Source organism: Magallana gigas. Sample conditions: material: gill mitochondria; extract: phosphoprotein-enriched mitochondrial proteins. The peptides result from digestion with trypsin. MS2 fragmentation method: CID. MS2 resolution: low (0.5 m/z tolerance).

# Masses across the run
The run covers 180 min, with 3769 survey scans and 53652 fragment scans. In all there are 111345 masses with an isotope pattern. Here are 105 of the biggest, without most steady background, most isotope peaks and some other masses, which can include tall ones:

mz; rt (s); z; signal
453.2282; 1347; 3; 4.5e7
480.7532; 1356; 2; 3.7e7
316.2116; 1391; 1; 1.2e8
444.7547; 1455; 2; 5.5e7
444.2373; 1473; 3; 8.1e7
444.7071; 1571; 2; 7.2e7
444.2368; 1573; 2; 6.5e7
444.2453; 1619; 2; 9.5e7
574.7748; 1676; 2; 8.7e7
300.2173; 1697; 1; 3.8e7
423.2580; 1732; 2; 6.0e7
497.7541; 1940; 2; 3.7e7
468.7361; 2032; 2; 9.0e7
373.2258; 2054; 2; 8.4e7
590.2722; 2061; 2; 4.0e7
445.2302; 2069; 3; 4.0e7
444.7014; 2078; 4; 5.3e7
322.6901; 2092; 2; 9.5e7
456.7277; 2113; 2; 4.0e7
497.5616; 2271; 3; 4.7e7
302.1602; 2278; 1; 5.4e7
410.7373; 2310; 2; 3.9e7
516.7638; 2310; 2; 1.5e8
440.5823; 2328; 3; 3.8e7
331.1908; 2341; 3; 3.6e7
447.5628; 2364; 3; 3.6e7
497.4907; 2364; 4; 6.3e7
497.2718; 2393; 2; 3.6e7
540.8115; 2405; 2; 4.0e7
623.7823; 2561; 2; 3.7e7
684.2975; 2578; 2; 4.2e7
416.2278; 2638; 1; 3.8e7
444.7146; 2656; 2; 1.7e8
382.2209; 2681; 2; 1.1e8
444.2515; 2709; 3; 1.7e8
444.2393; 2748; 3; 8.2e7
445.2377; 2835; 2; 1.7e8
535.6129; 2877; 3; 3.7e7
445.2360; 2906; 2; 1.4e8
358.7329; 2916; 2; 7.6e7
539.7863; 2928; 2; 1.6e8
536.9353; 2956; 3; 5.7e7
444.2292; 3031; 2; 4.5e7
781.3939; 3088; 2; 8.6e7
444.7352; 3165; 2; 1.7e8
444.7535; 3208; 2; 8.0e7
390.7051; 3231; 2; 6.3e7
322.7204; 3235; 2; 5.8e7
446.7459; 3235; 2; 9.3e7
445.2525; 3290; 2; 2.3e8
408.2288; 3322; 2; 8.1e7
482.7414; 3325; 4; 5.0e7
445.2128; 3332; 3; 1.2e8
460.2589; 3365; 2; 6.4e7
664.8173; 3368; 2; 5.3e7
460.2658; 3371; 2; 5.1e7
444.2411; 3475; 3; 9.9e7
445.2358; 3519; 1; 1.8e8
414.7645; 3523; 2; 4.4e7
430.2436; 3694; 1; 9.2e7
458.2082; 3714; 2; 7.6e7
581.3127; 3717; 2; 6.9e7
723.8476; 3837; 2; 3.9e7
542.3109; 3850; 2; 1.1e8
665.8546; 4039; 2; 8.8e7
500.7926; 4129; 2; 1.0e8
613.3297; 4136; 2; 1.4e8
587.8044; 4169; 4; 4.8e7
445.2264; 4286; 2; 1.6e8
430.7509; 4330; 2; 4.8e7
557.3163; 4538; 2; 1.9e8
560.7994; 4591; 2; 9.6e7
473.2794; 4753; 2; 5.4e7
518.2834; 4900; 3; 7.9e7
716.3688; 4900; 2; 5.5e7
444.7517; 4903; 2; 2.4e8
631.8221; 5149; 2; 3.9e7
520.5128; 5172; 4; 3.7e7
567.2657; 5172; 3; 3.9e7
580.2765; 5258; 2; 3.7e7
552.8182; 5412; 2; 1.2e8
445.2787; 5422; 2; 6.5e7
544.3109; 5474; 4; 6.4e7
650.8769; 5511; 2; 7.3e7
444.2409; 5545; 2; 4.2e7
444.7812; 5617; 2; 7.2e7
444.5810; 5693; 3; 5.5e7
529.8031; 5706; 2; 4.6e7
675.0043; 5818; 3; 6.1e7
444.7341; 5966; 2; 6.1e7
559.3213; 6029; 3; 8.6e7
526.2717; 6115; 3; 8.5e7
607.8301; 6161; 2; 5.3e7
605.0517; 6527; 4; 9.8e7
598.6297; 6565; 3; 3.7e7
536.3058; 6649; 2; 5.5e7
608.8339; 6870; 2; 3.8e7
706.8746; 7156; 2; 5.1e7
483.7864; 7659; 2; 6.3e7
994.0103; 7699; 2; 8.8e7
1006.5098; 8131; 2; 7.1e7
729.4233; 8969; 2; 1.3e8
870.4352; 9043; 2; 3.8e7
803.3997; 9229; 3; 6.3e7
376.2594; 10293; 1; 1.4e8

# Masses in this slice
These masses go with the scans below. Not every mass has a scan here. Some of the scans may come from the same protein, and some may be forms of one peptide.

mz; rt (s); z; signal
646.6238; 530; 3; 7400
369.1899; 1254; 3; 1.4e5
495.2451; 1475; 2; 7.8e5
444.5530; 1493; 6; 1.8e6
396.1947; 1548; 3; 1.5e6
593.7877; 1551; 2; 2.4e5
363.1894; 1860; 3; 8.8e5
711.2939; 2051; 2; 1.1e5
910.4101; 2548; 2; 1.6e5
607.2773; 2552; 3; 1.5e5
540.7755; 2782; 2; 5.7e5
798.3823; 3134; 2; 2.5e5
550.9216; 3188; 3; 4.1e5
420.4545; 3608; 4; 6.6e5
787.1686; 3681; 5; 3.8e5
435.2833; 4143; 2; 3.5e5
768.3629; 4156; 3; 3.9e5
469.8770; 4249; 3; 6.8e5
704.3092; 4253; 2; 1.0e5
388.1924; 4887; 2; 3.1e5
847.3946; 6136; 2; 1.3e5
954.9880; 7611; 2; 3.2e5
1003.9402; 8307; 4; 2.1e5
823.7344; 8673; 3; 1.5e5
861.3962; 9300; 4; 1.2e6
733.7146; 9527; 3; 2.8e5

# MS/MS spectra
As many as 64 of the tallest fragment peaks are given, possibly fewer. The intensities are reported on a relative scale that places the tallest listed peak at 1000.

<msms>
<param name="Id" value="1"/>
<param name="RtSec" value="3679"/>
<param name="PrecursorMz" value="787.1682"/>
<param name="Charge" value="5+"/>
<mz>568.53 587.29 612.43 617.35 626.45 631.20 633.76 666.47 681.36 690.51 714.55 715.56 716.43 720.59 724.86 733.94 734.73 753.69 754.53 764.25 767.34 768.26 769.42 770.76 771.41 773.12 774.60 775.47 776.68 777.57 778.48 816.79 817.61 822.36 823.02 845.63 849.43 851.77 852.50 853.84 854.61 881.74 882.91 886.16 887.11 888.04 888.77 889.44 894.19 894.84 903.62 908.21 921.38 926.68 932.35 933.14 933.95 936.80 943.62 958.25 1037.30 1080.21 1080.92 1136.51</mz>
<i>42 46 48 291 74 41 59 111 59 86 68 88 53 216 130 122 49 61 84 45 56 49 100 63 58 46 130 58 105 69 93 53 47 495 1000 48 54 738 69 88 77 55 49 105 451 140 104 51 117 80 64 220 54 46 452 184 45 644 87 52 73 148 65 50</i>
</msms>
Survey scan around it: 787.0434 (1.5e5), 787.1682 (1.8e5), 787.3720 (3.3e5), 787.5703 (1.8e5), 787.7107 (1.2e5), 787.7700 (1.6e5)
Candidate: none found

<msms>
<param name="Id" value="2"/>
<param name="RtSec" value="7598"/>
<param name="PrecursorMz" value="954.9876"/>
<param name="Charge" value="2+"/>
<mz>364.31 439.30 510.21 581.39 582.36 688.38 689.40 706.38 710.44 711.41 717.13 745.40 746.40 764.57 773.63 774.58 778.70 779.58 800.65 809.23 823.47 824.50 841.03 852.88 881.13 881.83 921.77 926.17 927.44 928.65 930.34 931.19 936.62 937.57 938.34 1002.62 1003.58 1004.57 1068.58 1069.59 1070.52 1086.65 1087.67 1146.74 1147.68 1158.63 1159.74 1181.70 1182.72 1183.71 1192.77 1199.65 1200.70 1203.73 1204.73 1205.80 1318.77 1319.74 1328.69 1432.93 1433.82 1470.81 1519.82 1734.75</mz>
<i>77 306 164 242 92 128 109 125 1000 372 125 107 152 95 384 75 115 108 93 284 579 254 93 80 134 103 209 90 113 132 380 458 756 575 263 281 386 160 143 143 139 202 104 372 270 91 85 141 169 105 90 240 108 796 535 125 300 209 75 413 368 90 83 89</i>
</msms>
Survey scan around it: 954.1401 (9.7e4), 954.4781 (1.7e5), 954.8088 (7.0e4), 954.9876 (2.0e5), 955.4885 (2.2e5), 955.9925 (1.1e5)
Candidate: not identified

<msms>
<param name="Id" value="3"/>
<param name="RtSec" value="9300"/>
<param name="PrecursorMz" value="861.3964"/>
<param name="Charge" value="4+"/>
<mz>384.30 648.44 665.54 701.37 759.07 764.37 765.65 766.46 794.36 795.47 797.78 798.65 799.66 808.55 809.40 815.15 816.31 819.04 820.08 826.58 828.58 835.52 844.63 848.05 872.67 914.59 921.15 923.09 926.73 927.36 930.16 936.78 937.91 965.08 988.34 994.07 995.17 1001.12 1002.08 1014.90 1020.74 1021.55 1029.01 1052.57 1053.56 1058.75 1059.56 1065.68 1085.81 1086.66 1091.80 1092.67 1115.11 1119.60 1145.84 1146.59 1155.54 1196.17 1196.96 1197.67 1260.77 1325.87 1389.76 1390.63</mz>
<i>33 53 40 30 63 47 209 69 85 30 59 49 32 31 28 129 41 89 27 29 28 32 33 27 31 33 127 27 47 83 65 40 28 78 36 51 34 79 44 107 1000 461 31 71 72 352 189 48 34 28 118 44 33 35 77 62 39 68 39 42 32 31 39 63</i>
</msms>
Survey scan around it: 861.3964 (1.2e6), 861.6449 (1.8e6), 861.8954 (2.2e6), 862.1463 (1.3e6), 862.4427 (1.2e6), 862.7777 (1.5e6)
Candidate: no confident match

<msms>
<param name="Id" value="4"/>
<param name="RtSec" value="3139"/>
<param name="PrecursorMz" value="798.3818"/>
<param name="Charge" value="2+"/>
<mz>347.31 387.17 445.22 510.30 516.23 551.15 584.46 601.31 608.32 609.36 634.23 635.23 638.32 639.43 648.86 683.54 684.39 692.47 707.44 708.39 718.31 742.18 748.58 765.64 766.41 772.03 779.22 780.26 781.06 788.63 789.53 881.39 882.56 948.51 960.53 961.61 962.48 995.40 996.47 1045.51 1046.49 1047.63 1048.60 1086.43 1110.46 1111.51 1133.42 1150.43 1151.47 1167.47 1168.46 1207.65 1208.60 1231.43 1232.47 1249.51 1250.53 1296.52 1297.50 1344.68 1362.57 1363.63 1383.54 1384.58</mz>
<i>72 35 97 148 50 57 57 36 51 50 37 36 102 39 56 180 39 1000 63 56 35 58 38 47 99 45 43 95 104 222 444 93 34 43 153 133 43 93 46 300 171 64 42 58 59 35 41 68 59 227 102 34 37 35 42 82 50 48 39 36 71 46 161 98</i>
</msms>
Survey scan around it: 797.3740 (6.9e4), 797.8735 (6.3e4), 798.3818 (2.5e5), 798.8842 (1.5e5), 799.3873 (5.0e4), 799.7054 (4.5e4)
Candidate: LVSEGDNDQQYLSK
Estimated probability: 99%
Assigned peaks: y3 (347.31); y4 (510.30); b6 (601.31); y5 (638.32); y5 13C (639.43); y11(2+) (648.86); y12(2+) (692.47); y6 (766.41); precursor-H2O(2+) (789.53); y7 (881.39); y7 13C (882.56); y8 (995.40); y8 13C (996.47); b10 (1086.43); y9 (1110.46); y9 13C (1111.51); y10-NH3 (1150.43); y10-NH3 13C (1151.47); y10 (1167.47); y10 13C (1168.46); b11-H2O (1231.43); b11-NH3 (1232.47); b11 (1249.51); b11 13C (1250.53); y11 (1296.52); y11 13C (1297.50); b12-H2O (1344.68); b12 (1362.57); b12 13C (1363.63); y12 (1383.54); y12 13C (1384.58)

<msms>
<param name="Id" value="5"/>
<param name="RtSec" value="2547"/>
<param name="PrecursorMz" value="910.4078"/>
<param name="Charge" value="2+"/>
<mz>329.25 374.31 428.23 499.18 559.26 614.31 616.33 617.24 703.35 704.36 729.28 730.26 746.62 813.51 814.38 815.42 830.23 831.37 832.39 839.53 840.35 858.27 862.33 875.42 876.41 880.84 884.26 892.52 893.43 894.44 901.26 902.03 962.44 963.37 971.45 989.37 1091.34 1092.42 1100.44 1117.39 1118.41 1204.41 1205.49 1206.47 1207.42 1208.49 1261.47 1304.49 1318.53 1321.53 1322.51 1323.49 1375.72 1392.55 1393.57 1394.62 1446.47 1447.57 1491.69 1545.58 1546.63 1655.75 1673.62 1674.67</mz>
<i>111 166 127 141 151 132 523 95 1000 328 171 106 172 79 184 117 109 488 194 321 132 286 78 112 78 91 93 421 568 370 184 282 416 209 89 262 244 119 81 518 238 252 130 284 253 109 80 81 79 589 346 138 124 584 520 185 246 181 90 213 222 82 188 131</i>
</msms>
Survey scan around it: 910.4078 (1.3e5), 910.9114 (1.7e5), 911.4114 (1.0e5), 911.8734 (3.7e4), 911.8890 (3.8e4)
Candidate: AAGEVADDEMQSGGQVQK
Estimated probability: 99%
Assigned peaks: y3 (374.31); b5 (428.23); b6 (499.18); y5 (559.26); b7 (614.31); y6 (616.33); y6 13C (617.24); y7 (703.35); y7 13C (704.36); b8 (729.28); y8-H2O (813.51); y8-NH3 (814.38); y8-NH3 13C (815.42); y8 (831.37); y8 13C (832.39); y16(2+) (839.53); b9 (858.27); precursor-H2O(2+) (901.26); y9 (962.44); y9 13C (963.37); b10 (989.37); y10 (1091.34); y10 13C (1092.42); b11-NH3 (1100.44); b11 (1117.39); b11 13C (1118.41); b12 (1204.41); b12 13C (1205.49); y11 (1206.47); y11 13C (1207.42); b13 (1261.47); y12-NH3 (1304.49); b14 (1318.53); y12 (1321.53); y12 13C (1322.51); y13 (1392.55); y13 13C (1393.57); b15 (1446.47); b15 13C (1447.57); y14 (1491.69); b16 (1545.58); b16 13C (1546.63); b17 (1673.62); b17 13C (1674.67)

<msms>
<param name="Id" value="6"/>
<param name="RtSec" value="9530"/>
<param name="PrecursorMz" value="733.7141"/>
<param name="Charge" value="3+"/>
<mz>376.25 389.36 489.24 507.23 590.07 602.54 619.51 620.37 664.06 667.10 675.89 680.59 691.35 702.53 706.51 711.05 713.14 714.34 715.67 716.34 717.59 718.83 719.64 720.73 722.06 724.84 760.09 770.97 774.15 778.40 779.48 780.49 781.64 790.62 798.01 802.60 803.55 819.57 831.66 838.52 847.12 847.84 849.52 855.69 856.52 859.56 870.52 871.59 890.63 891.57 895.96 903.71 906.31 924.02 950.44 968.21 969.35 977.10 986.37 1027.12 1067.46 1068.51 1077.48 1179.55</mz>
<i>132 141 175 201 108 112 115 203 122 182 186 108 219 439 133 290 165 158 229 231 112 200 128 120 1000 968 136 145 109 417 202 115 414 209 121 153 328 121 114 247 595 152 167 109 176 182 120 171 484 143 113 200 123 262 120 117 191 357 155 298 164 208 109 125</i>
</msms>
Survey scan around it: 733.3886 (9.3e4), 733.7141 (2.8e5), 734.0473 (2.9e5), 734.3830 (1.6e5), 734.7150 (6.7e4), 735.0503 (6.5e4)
Candidate: NNFILQTLFSATASALSDGTK
Estimated probability: 99%
Assigned peaks: b3 (376.25); b4 or y5-H2O (489.24); y5 (507.23); b10(2+) (590.07); y6 (620.37); b12(2+) or y14-H2O(2+) (675.89); y7 (691.35); b13-H2O(2+) (702.53); y8 (778.40); y8 13C (779.48); b15-H2O(2+) (781.64); b15(2+) or y16-H2O(2+) (790.62); b16(2+) (847.12); y9 (849.52); b17(2+) (890.63); y10 (950.44); y19(2+) (986.37); b20(2+) (1027.12)

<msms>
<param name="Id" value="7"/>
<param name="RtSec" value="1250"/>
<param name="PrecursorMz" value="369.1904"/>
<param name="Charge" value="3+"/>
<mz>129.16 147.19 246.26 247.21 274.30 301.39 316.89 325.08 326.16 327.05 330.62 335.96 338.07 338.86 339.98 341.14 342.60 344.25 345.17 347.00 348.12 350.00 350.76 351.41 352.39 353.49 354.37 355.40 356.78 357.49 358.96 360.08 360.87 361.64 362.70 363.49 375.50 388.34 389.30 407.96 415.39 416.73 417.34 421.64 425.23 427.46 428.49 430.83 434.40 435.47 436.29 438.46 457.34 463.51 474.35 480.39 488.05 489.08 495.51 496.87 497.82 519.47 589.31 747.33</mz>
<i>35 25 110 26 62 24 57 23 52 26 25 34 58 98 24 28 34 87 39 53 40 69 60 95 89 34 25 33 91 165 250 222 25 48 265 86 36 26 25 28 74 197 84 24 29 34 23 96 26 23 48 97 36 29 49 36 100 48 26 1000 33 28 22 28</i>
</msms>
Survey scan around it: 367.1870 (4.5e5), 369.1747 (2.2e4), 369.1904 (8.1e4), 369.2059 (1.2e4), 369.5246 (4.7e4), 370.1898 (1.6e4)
Candidate: IC(cam)DKDVEVK
Estimated probability: 99%
Assigned peaks: y1 (147.19); y2 (246.26); y7(2+) (416.73); b7(2+) (430.83); y4 (474.35); y8(2+) (496.87); y5 (589.31)

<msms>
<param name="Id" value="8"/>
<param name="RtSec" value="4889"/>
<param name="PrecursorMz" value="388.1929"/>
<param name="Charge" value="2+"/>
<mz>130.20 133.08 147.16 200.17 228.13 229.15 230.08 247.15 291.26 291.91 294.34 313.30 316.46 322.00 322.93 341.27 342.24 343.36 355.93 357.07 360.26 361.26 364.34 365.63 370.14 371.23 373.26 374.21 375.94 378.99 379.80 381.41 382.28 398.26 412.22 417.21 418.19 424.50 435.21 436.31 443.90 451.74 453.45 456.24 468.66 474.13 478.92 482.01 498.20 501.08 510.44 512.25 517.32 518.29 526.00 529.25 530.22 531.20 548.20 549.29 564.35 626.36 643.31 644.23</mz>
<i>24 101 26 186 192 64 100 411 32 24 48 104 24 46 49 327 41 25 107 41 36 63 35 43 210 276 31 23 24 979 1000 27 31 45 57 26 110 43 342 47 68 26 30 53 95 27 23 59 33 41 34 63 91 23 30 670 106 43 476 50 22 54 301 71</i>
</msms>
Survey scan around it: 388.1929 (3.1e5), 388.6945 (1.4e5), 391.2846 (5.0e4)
Candidate: no reliable match

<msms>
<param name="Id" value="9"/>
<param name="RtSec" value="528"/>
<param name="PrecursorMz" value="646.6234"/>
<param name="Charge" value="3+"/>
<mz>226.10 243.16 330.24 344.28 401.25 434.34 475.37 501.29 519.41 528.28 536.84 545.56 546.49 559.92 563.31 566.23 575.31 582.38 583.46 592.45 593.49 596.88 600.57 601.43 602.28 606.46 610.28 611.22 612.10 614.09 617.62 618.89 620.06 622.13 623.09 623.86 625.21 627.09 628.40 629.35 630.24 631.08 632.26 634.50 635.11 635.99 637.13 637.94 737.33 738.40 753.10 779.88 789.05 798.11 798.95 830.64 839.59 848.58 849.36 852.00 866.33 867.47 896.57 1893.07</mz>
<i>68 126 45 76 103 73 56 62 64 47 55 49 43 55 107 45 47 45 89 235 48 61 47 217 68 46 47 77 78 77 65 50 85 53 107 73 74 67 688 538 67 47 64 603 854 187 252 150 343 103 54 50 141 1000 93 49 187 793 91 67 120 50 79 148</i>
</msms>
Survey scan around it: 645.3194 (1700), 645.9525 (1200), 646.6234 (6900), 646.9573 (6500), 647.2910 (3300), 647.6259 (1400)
Candidate: NQTPAKEDSTESSESEAK
Estimated probability: 90%
Assigned peaks: b2-NH3 (226.10); b2 (243.16); y3-NH3 (330.24); b3 (344.28); y4 (434.34); y9-H2O(2+) (475.37); b10(2+) (536.84); y5 (563.31); y16(3+) (566.23); b11-H2O(2+) (592.45); b11(2+) (601.43); y6-H2O (632.26); y7 (737.33); y7 13C (738.40); b14(2+) (753.10); y15-H2O(2+) (789.05); y15(2+) (798.11); y16-H2O(2+) (839.59); y16(2+) (848.58); b16-H2O(2+) (852.00); y8 (866.33); b17(2+) (896.57)

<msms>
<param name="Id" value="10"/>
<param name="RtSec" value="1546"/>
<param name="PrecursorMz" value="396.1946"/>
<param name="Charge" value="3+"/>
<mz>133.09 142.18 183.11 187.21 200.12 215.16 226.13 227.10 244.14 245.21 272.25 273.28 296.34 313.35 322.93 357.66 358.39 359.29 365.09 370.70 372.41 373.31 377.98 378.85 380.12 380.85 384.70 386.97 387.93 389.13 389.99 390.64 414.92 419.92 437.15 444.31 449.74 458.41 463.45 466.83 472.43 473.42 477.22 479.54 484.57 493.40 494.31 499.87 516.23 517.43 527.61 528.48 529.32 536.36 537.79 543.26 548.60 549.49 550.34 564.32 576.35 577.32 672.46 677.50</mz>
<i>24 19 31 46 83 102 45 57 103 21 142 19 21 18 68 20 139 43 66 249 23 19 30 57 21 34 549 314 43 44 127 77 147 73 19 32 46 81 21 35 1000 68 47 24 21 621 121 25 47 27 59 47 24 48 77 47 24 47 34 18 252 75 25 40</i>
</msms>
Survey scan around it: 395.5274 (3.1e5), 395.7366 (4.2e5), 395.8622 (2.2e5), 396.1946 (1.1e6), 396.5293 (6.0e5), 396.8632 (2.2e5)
Candidate: DQDLAKDEPR
Estimated probability: 99%
Assigned peaks: b2 (244.14); y2 (272.25); y6(2+) (358.39); b7-H2O(2+) (384.70); y7(2+) (414.92); b8(2+) (458.41); y8(2+) (472.43); y4 (516.23); b5 (543.26)

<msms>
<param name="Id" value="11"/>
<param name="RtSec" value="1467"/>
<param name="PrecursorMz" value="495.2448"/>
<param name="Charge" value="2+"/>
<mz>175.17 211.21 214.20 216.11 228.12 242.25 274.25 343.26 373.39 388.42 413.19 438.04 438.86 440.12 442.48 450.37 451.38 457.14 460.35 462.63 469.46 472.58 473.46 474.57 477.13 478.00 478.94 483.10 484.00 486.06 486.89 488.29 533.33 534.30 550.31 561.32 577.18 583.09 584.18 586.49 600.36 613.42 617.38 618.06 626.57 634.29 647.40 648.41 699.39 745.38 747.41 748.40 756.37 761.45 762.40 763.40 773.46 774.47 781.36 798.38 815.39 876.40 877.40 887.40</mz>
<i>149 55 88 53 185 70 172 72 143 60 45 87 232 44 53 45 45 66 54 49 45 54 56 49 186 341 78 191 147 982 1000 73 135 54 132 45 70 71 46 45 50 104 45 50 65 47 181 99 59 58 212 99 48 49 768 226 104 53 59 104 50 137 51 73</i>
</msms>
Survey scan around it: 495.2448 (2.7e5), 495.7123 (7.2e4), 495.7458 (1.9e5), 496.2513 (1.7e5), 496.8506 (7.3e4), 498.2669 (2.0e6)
Candidate: LNDNC(cam)VVR
Estimated probability: 99%
Assigned peaks: y1 (175.17); b2-NH3 (211.21); b2 (228.12); y2 (274.25); b3 (343.26); y3 (373.39); y7(2+) (438.86); b4-NH3 (440.12); precursor-H2O(2+) (486.06); y4 (533.33); y4 13C (534.30); b5 (617.38); y5 (647.40); y5 13C (648.41); b6-NH3 (699.39); y6-NH3 (745.38); y6 (762.40); y6 13C (763.40); b7-NH3 (798.38); b7 (815.39); y7 (876.40); y7 13C (877.40)

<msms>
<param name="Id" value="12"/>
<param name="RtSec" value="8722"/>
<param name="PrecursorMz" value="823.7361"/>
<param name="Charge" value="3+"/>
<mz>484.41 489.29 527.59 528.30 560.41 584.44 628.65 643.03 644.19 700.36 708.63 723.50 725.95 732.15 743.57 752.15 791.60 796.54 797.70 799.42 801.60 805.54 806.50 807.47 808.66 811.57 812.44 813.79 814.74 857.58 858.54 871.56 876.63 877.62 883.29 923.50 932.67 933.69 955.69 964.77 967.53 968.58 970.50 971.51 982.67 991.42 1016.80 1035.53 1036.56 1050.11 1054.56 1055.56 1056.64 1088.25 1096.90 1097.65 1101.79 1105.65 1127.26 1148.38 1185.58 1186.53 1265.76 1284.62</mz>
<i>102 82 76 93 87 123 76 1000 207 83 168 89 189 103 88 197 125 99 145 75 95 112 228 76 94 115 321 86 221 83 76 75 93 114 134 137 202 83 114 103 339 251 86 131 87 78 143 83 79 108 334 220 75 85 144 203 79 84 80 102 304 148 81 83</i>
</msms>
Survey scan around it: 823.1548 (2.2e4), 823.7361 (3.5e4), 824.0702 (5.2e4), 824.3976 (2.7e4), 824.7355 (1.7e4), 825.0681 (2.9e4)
Candidate: APGNM(ox)LEGALTNVMSPFYASNLR
Estimated probability: 85%
Competing matches: APGNMLEGALTNVM(ox)SPFYASNLR - 5%
Same sequence; the site is what is uncertain.
Assigned peaks for the first candidate: y8(2+) (484.41); y4 (489.29); y5 (560.41); y11(2+) or b13(2+) (643.03); b14(2+) (708.63); y6 (723.50); b15(2+) (752.15); b16-H2O(2+) (791.60); b9 (857.58); b18(2+) (955.69); y8 (967.53); y8 13C (968.58); b10 (970.50); y9 (1054.56); y9 13C (1055.56); b22(2+) (1148.38); y10 or b12 (1185.58); y11 or b13 (1284.62)

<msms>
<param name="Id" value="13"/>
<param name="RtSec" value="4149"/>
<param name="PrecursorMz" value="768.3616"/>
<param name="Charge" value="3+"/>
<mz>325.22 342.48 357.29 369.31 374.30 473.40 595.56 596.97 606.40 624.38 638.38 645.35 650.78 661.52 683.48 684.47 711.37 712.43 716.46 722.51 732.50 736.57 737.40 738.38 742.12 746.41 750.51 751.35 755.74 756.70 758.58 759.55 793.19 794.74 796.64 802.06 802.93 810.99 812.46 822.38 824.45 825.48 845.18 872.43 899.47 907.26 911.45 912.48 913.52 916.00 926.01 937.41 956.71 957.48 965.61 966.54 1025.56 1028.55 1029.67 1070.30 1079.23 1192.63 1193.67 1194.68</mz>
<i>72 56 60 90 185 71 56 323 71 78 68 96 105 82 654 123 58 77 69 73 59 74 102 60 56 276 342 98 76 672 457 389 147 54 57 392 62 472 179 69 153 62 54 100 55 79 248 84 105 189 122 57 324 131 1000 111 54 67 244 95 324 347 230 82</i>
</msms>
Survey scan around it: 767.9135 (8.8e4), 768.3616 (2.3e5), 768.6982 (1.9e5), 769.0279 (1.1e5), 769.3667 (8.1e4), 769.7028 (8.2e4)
Candidate: HESYGAINSNDSDTEPLVQVK
Estimated probability: 99%
Assigned peaks: y6(2+) (342.48); y3-NH3 (357.29); y3 (374.30); y4 (473.40); b12(2+) (638.38); b6 (645.35); y6 (683.48); y6 13C (684.47); y13(2+) (716.46); b14-H2O(2+) (737.40); b14(2+) (746.41); b7 (758.58); b15-H2O(2+) (802.06); b15(2+) (810.99); y7 (812.46); b8 (872.43); y8 (913.52); b17(2+) (916.00); b18-H2O(2+) (956.71); b18(2+) (965.61); y9 (1028.55); b19(2+) (1029.67); b20-H2O(2+) (1070.30); b20(2+) (1079.23)

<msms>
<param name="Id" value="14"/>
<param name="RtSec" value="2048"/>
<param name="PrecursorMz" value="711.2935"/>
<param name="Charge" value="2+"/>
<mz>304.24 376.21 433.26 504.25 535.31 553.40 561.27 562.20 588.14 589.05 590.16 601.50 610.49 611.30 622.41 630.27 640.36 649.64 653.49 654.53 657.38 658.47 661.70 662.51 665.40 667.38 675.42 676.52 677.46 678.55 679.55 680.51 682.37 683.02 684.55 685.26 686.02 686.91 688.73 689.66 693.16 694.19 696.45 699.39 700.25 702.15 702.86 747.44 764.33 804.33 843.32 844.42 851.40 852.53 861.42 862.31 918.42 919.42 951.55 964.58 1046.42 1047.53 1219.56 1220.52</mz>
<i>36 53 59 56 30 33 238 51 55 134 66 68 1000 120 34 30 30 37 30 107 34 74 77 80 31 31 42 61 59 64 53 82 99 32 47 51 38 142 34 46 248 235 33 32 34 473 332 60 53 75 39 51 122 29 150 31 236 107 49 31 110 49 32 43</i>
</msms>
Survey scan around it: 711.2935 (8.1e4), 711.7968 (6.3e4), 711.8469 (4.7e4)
Candidate: NSC(pam)QGGGWGAEER
Estimated probability: 90%
Assigned peaks: y2 (304.24); b3 (376.21); y3 (433.26); b5 or y5 (561.27); y11(2+) (610.49); y12(2+) (654.53); b7 (675.42); precursor-H2O(2+) (702.15); y6 (747.44); y7 (804.33); y8 (861.42); y8 13C (862.31); y9 or b9 (918.42); y10 (1046.42); y10 13C (1047.53); y11 (1220.52)

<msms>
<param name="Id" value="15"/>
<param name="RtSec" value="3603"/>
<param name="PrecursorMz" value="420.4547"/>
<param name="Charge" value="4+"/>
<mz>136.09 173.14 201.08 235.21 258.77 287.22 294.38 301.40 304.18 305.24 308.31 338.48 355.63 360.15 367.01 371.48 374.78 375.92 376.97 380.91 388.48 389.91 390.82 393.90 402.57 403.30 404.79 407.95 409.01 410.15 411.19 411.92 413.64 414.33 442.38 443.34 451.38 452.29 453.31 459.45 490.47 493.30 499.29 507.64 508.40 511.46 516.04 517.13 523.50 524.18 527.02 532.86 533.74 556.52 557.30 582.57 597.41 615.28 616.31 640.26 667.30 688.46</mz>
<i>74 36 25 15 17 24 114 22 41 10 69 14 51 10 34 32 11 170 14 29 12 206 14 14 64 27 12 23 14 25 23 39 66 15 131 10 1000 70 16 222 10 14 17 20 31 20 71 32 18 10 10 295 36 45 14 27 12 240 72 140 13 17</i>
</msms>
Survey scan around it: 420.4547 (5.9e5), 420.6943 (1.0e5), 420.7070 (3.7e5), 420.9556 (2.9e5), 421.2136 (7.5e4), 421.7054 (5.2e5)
Candidate: FRPDVYPHSEFER
Estimated probability: 99%
Assigned peaks: imm(Y) (136.09); b3(2+) (201.08); b6(2+) (389.91); y7-H2O(2+) (442.38); y7(2+) (451.38); y11(3+) or b11(3+) (459.45); y8(2+) (532.86); b5 (615.28); b5 13C (616.31); y10(2+) (640.26)

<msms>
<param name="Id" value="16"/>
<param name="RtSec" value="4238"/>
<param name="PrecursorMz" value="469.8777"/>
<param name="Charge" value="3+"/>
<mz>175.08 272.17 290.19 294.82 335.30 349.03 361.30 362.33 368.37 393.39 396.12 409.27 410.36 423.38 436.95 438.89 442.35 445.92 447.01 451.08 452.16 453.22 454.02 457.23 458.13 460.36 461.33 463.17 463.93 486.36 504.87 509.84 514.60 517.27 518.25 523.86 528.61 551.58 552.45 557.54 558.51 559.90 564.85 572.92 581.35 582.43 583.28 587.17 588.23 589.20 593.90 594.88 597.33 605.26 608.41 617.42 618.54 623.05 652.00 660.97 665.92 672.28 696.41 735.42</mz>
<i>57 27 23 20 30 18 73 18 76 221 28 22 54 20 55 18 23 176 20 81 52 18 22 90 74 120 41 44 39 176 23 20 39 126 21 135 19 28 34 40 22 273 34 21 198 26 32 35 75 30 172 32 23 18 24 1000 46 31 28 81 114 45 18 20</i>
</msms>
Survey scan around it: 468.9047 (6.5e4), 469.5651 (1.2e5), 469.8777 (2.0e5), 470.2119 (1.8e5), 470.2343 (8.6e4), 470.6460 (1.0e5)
Candidate: SSDFADYGFKDR
Estimated probability: 99%
Assigned peaks: y6(2+) (393.39); y7(2+) (451.08); y8(2+) (486.36); y9(2+) or b10(2+) (559.90); y10(2+) or b11(2+) (617.42); y11(2+) (660.97)

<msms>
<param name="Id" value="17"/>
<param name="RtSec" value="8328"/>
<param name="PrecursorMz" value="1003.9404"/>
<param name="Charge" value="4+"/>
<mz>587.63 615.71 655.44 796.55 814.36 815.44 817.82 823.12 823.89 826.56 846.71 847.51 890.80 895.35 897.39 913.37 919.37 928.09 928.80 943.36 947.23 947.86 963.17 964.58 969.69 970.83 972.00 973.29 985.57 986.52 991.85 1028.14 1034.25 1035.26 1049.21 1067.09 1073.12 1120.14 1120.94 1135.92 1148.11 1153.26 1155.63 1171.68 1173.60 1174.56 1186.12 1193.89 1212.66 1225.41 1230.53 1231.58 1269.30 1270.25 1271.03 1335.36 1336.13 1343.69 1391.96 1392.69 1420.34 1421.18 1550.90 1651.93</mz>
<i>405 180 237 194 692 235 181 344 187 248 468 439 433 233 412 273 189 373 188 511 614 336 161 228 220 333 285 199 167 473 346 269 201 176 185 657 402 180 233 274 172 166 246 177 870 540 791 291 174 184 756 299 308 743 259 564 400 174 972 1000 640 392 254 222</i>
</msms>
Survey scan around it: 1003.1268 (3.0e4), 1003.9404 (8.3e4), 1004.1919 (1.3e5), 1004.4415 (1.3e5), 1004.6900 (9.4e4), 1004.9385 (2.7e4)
Candidate: unidentified

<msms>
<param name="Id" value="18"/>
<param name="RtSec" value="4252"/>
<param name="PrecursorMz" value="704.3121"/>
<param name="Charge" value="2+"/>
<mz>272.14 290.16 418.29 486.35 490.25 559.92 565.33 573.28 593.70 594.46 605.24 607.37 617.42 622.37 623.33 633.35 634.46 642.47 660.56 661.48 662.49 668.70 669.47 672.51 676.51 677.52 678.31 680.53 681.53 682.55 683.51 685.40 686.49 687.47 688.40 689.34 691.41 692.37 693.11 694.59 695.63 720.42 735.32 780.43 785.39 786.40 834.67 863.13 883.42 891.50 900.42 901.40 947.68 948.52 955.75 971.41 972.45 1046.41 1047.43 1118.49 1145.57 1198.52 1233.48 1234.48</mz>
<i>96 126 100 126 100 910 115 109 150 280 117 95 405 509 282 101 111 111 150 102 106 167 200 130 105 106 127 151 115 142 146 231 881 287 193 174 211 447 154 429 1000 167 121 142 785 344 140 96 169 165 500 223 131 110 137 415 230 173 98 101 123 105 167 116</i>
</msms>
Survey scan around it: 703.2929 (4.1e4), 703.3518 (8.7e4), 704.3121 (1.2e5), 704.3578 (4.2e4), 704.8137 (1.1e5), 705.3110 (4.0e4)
Candidate: SSDFADYGFKDR
Estimated probability: 99%
Assigned peaks: y2-H2O or b3-H2O (272.14); y2 or b3 (290.16); y3 (418.29); y8(2+) (486.35); b5-H2O (490.25); y9(2+) or b10(2+) (559.92); y4 (565.33); b6-H2O (605.24); y10(2+) or b11(2+) (617.42); y5 (622.37); precursor-H2O(2+) (695.63); y6 (785.39); y6 13C (786.40); y7-NH3 (883.42); y7 (900.42); y7 13C (901.40); y8 (971.41); y8 13C (972.45); y9 or b10 (1118.49); b11 or y10 (1233.48)

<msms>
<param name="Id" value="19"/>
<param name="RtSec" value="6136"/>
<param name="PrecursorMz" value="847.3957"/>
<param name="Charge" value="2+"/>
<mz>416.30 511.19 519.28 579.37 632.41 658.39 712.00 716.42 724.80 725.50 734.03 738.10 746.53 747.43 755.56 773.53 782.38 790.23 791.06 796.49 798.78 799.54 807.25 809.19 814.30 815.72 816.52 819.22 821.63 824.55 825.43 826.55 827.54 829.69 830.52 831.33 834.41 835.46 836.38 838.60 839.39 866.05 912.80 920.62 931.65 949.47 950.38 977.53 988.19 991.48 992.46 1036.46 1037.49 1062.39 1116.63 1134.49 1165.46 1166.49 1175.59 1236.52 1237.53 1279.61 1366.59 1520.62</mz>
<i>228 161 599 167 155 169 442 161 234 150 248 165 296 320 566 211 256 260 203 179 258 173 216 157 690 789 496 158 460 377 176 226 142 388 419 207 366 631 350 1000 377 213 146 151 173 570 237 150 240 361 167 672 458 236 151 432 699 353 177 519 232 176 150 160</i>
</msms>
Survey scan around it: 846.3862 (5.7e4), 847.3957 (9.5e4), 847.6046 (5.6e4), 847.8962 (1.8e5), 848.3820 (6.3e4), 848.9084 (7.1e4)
Candidate: ALSWAESDSDLC(cam)LAR
Estimated probability: 99%
Assigned peaks: b5-H2O (511.19); y4 (519.28); y5 (632.41); b6 (658.39); y12(2+) (712.00); y13-H2O(2+) (746.53); y6 (747.43); y13(2+) (755.56); y7 (834.41); precursor-H2O(2+) (838.60); y8 (949.47); y8 13C (950.38); y9 (1036.46); y9 13C (1037.49); b10 (1062.39); y10 (1165.46); y10 13C (1166.49); b11 (1175.59); y11 (1236.52); y11 13C (1237.53)

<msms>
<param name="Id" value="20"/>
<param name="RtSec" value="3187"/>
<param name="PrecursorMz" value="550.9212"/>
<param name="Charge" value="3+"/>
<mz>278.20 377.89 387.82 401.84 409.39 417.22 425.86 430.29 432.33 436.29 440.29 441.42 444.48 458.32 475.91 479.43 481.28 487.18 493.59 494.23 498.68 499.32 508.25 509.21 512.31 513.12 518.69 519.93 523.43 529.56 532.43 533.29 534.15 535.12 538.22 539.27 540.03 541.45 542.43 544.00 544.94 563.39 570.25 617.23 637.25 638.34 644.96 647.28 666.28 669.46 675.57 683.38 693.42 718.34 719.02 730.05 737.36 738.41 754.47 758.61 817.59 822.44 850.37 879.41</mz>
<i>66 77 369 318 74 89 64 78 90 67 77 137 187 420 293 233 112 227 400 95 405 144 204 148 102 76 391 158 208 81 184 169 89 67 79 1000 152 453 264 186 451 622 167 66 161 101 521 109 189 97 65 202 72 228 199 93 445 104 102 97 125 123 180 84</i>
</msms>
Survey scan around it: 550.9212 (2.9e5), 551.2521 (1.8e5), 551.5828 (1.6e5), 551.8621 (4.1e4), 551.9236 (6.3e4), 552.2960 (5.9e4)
Candidate: QSFYENQALEHER
Estimated probability: 99%
Assigned peaks: y6(2+) (377.89); y10(3+) (430.29); b7-H2O(2+) (440.29); y8(2+) (498.68); b4-H2O or y12(3+) (508.25); b9-H2O(2+) (532.43); b9(2+) (541.45); precursor-H2O(3+) (544.94); y9(2+) (563.39); y4 (570.25); b5-H2O (637.25); y10(2+) (644.96); y5 (683.38); y11(2+) (718.34); y6 (754.47)

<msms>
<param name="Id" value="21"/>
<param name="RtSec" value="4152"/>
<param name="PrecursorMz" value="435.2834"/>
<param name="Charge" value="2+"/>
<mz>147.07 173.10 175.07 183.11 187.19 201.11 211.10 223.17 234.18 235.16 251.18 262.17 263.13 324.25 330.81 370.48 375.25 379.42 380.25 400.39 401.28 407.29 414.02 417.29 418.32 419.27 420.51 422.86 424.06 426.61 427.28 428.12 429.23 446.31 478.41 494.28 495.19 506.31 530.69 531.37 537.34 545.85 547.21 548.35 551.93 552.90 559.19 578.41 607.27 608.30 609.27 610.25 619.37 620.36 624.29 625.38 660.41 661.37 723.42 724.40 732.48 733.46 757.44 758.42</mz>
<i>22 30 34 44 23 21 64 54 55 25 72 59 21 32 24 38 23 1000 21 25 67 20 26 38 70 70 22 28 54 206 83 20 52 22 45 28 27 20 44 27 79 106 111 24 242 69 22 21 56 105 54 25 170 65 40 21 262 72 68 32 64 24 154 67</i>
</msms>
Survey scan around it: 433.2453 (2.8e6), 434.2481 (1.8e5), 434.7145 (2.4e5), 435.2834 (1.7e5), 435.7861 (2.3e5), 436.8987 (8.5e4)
Candidate: none found

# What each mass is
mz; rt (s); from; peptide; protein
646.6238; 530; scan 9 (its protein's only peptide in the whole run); NQTPAKEDSTESSESEAK; Tudor domain-containing protein 1 (K1QBW6) (rests on one peptide)
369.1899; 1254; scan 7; IC(cam)DKDVEVK; Heterogeneous nuclear ribonucleoprotein A2-like protein 1 (K1QXS6)
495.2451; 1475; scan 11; LNDNC(cam)VVR; Galectin (A0A8W8I3Y3)
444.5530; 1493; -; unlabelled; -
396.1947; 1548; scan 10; DQDLAKDEPR; NADH dehydrogenase [ubiquinone] 1 beta subcomplex subunit 6 (A0A8W8IF94)
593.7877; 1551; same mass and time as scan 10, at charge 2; DQDLAKDEPR; NADH dehydrogenase [ubiquinone] 1 beta subcomplex subunit 6 (A0A8W8IF94)
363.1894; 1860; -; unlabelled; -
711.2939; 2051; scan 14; NSC(pam)QGGGWGAEER; Galectin (A0A8W8I3Y3)
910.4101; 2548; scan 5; AAGEVADDEMQSGGQVQK; Coatomer subunit beta (A0A8W8JHC3)
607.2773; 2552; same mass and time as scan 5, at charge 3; AAGEVADDEMQSGGQVQK; Coatomer subunit beta (A0A8W8JHC3)
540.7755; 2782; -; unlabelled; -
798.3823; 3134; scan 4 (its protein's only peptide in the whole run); LVSEGDNDQQYLSK; Nucleotide-diphospho-sugar transferase domain-containing protein (K1R042) (rests on one peptide)
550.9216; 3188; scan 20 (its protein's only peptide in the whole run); QSFYENQALEHER; Ig-like domain-containing protein (A0A8W8MGY3) (rests on one peptide)
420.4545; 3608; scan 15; FRPDVYPHSEFER; NADH dehydrogenase [ubiquinone] 1 beta subcomplex subunit 6 (A0A8W8IF94)
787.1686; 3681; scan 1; unlabelled; -
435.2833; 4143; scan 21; unlabelled; -
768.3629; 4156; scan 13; HESYGAINSNDSDTEPLVQVK; Zinc transporter 2 (A0A8W8N9K7)
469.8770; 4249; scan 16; SSDFADYGFKDR; NADH dehydrogenase [ubiquinone] 1 beta subcomplex subunit 6 (A0A8W8IF94)
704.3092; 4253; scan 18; SSDFADYGFKDR; NADH dehydrogenase [ubiquinone] 1 beta subcomplex subunit 6 (A0A8W8IF94)
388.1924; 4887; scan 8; unlabelled; -
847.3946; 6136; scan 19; ALSWAESDSDLC(cam)LAR; a variant or close relative of Sodium/hydrogen exchanger (A0A8W8IUB7)
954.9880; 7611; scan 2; unlabelled; -
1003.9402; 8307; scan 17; unlabelled; -
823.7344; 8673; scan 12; APGNM(ox)LEGALTNVMSPFYASNLR (site uncertain); NADH dehydrogenase [ubiquinone] 1 beta subcomplex subunit 6 (A0A8W8IF94)
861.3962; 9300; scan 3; unlabelled; -
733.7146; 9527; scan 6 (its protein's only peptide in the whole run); NNFILQTLFSATASALSDGTK; Receptor ligand binding region domain-containing protein (A0A8W8KEE2) (rests on one peptide)

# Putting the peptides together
- Scans 10, 12, 15, 16 and 18: 4 peptides of NADH dehydrogenase [ubiquinone] 1 beta subcomplex subunit 6 (A0A8W8IF94, Magallana gigas). These scans cover residues 28-40, 82-91, 112-134 and 186-197 of its 204 residues.
- Scans 11 and 14: 2 peptides of Galectin (A0A8W8I3Y3, Magallana gigas). These scans cover residues 58-65 and 261-273 of its 381 residues.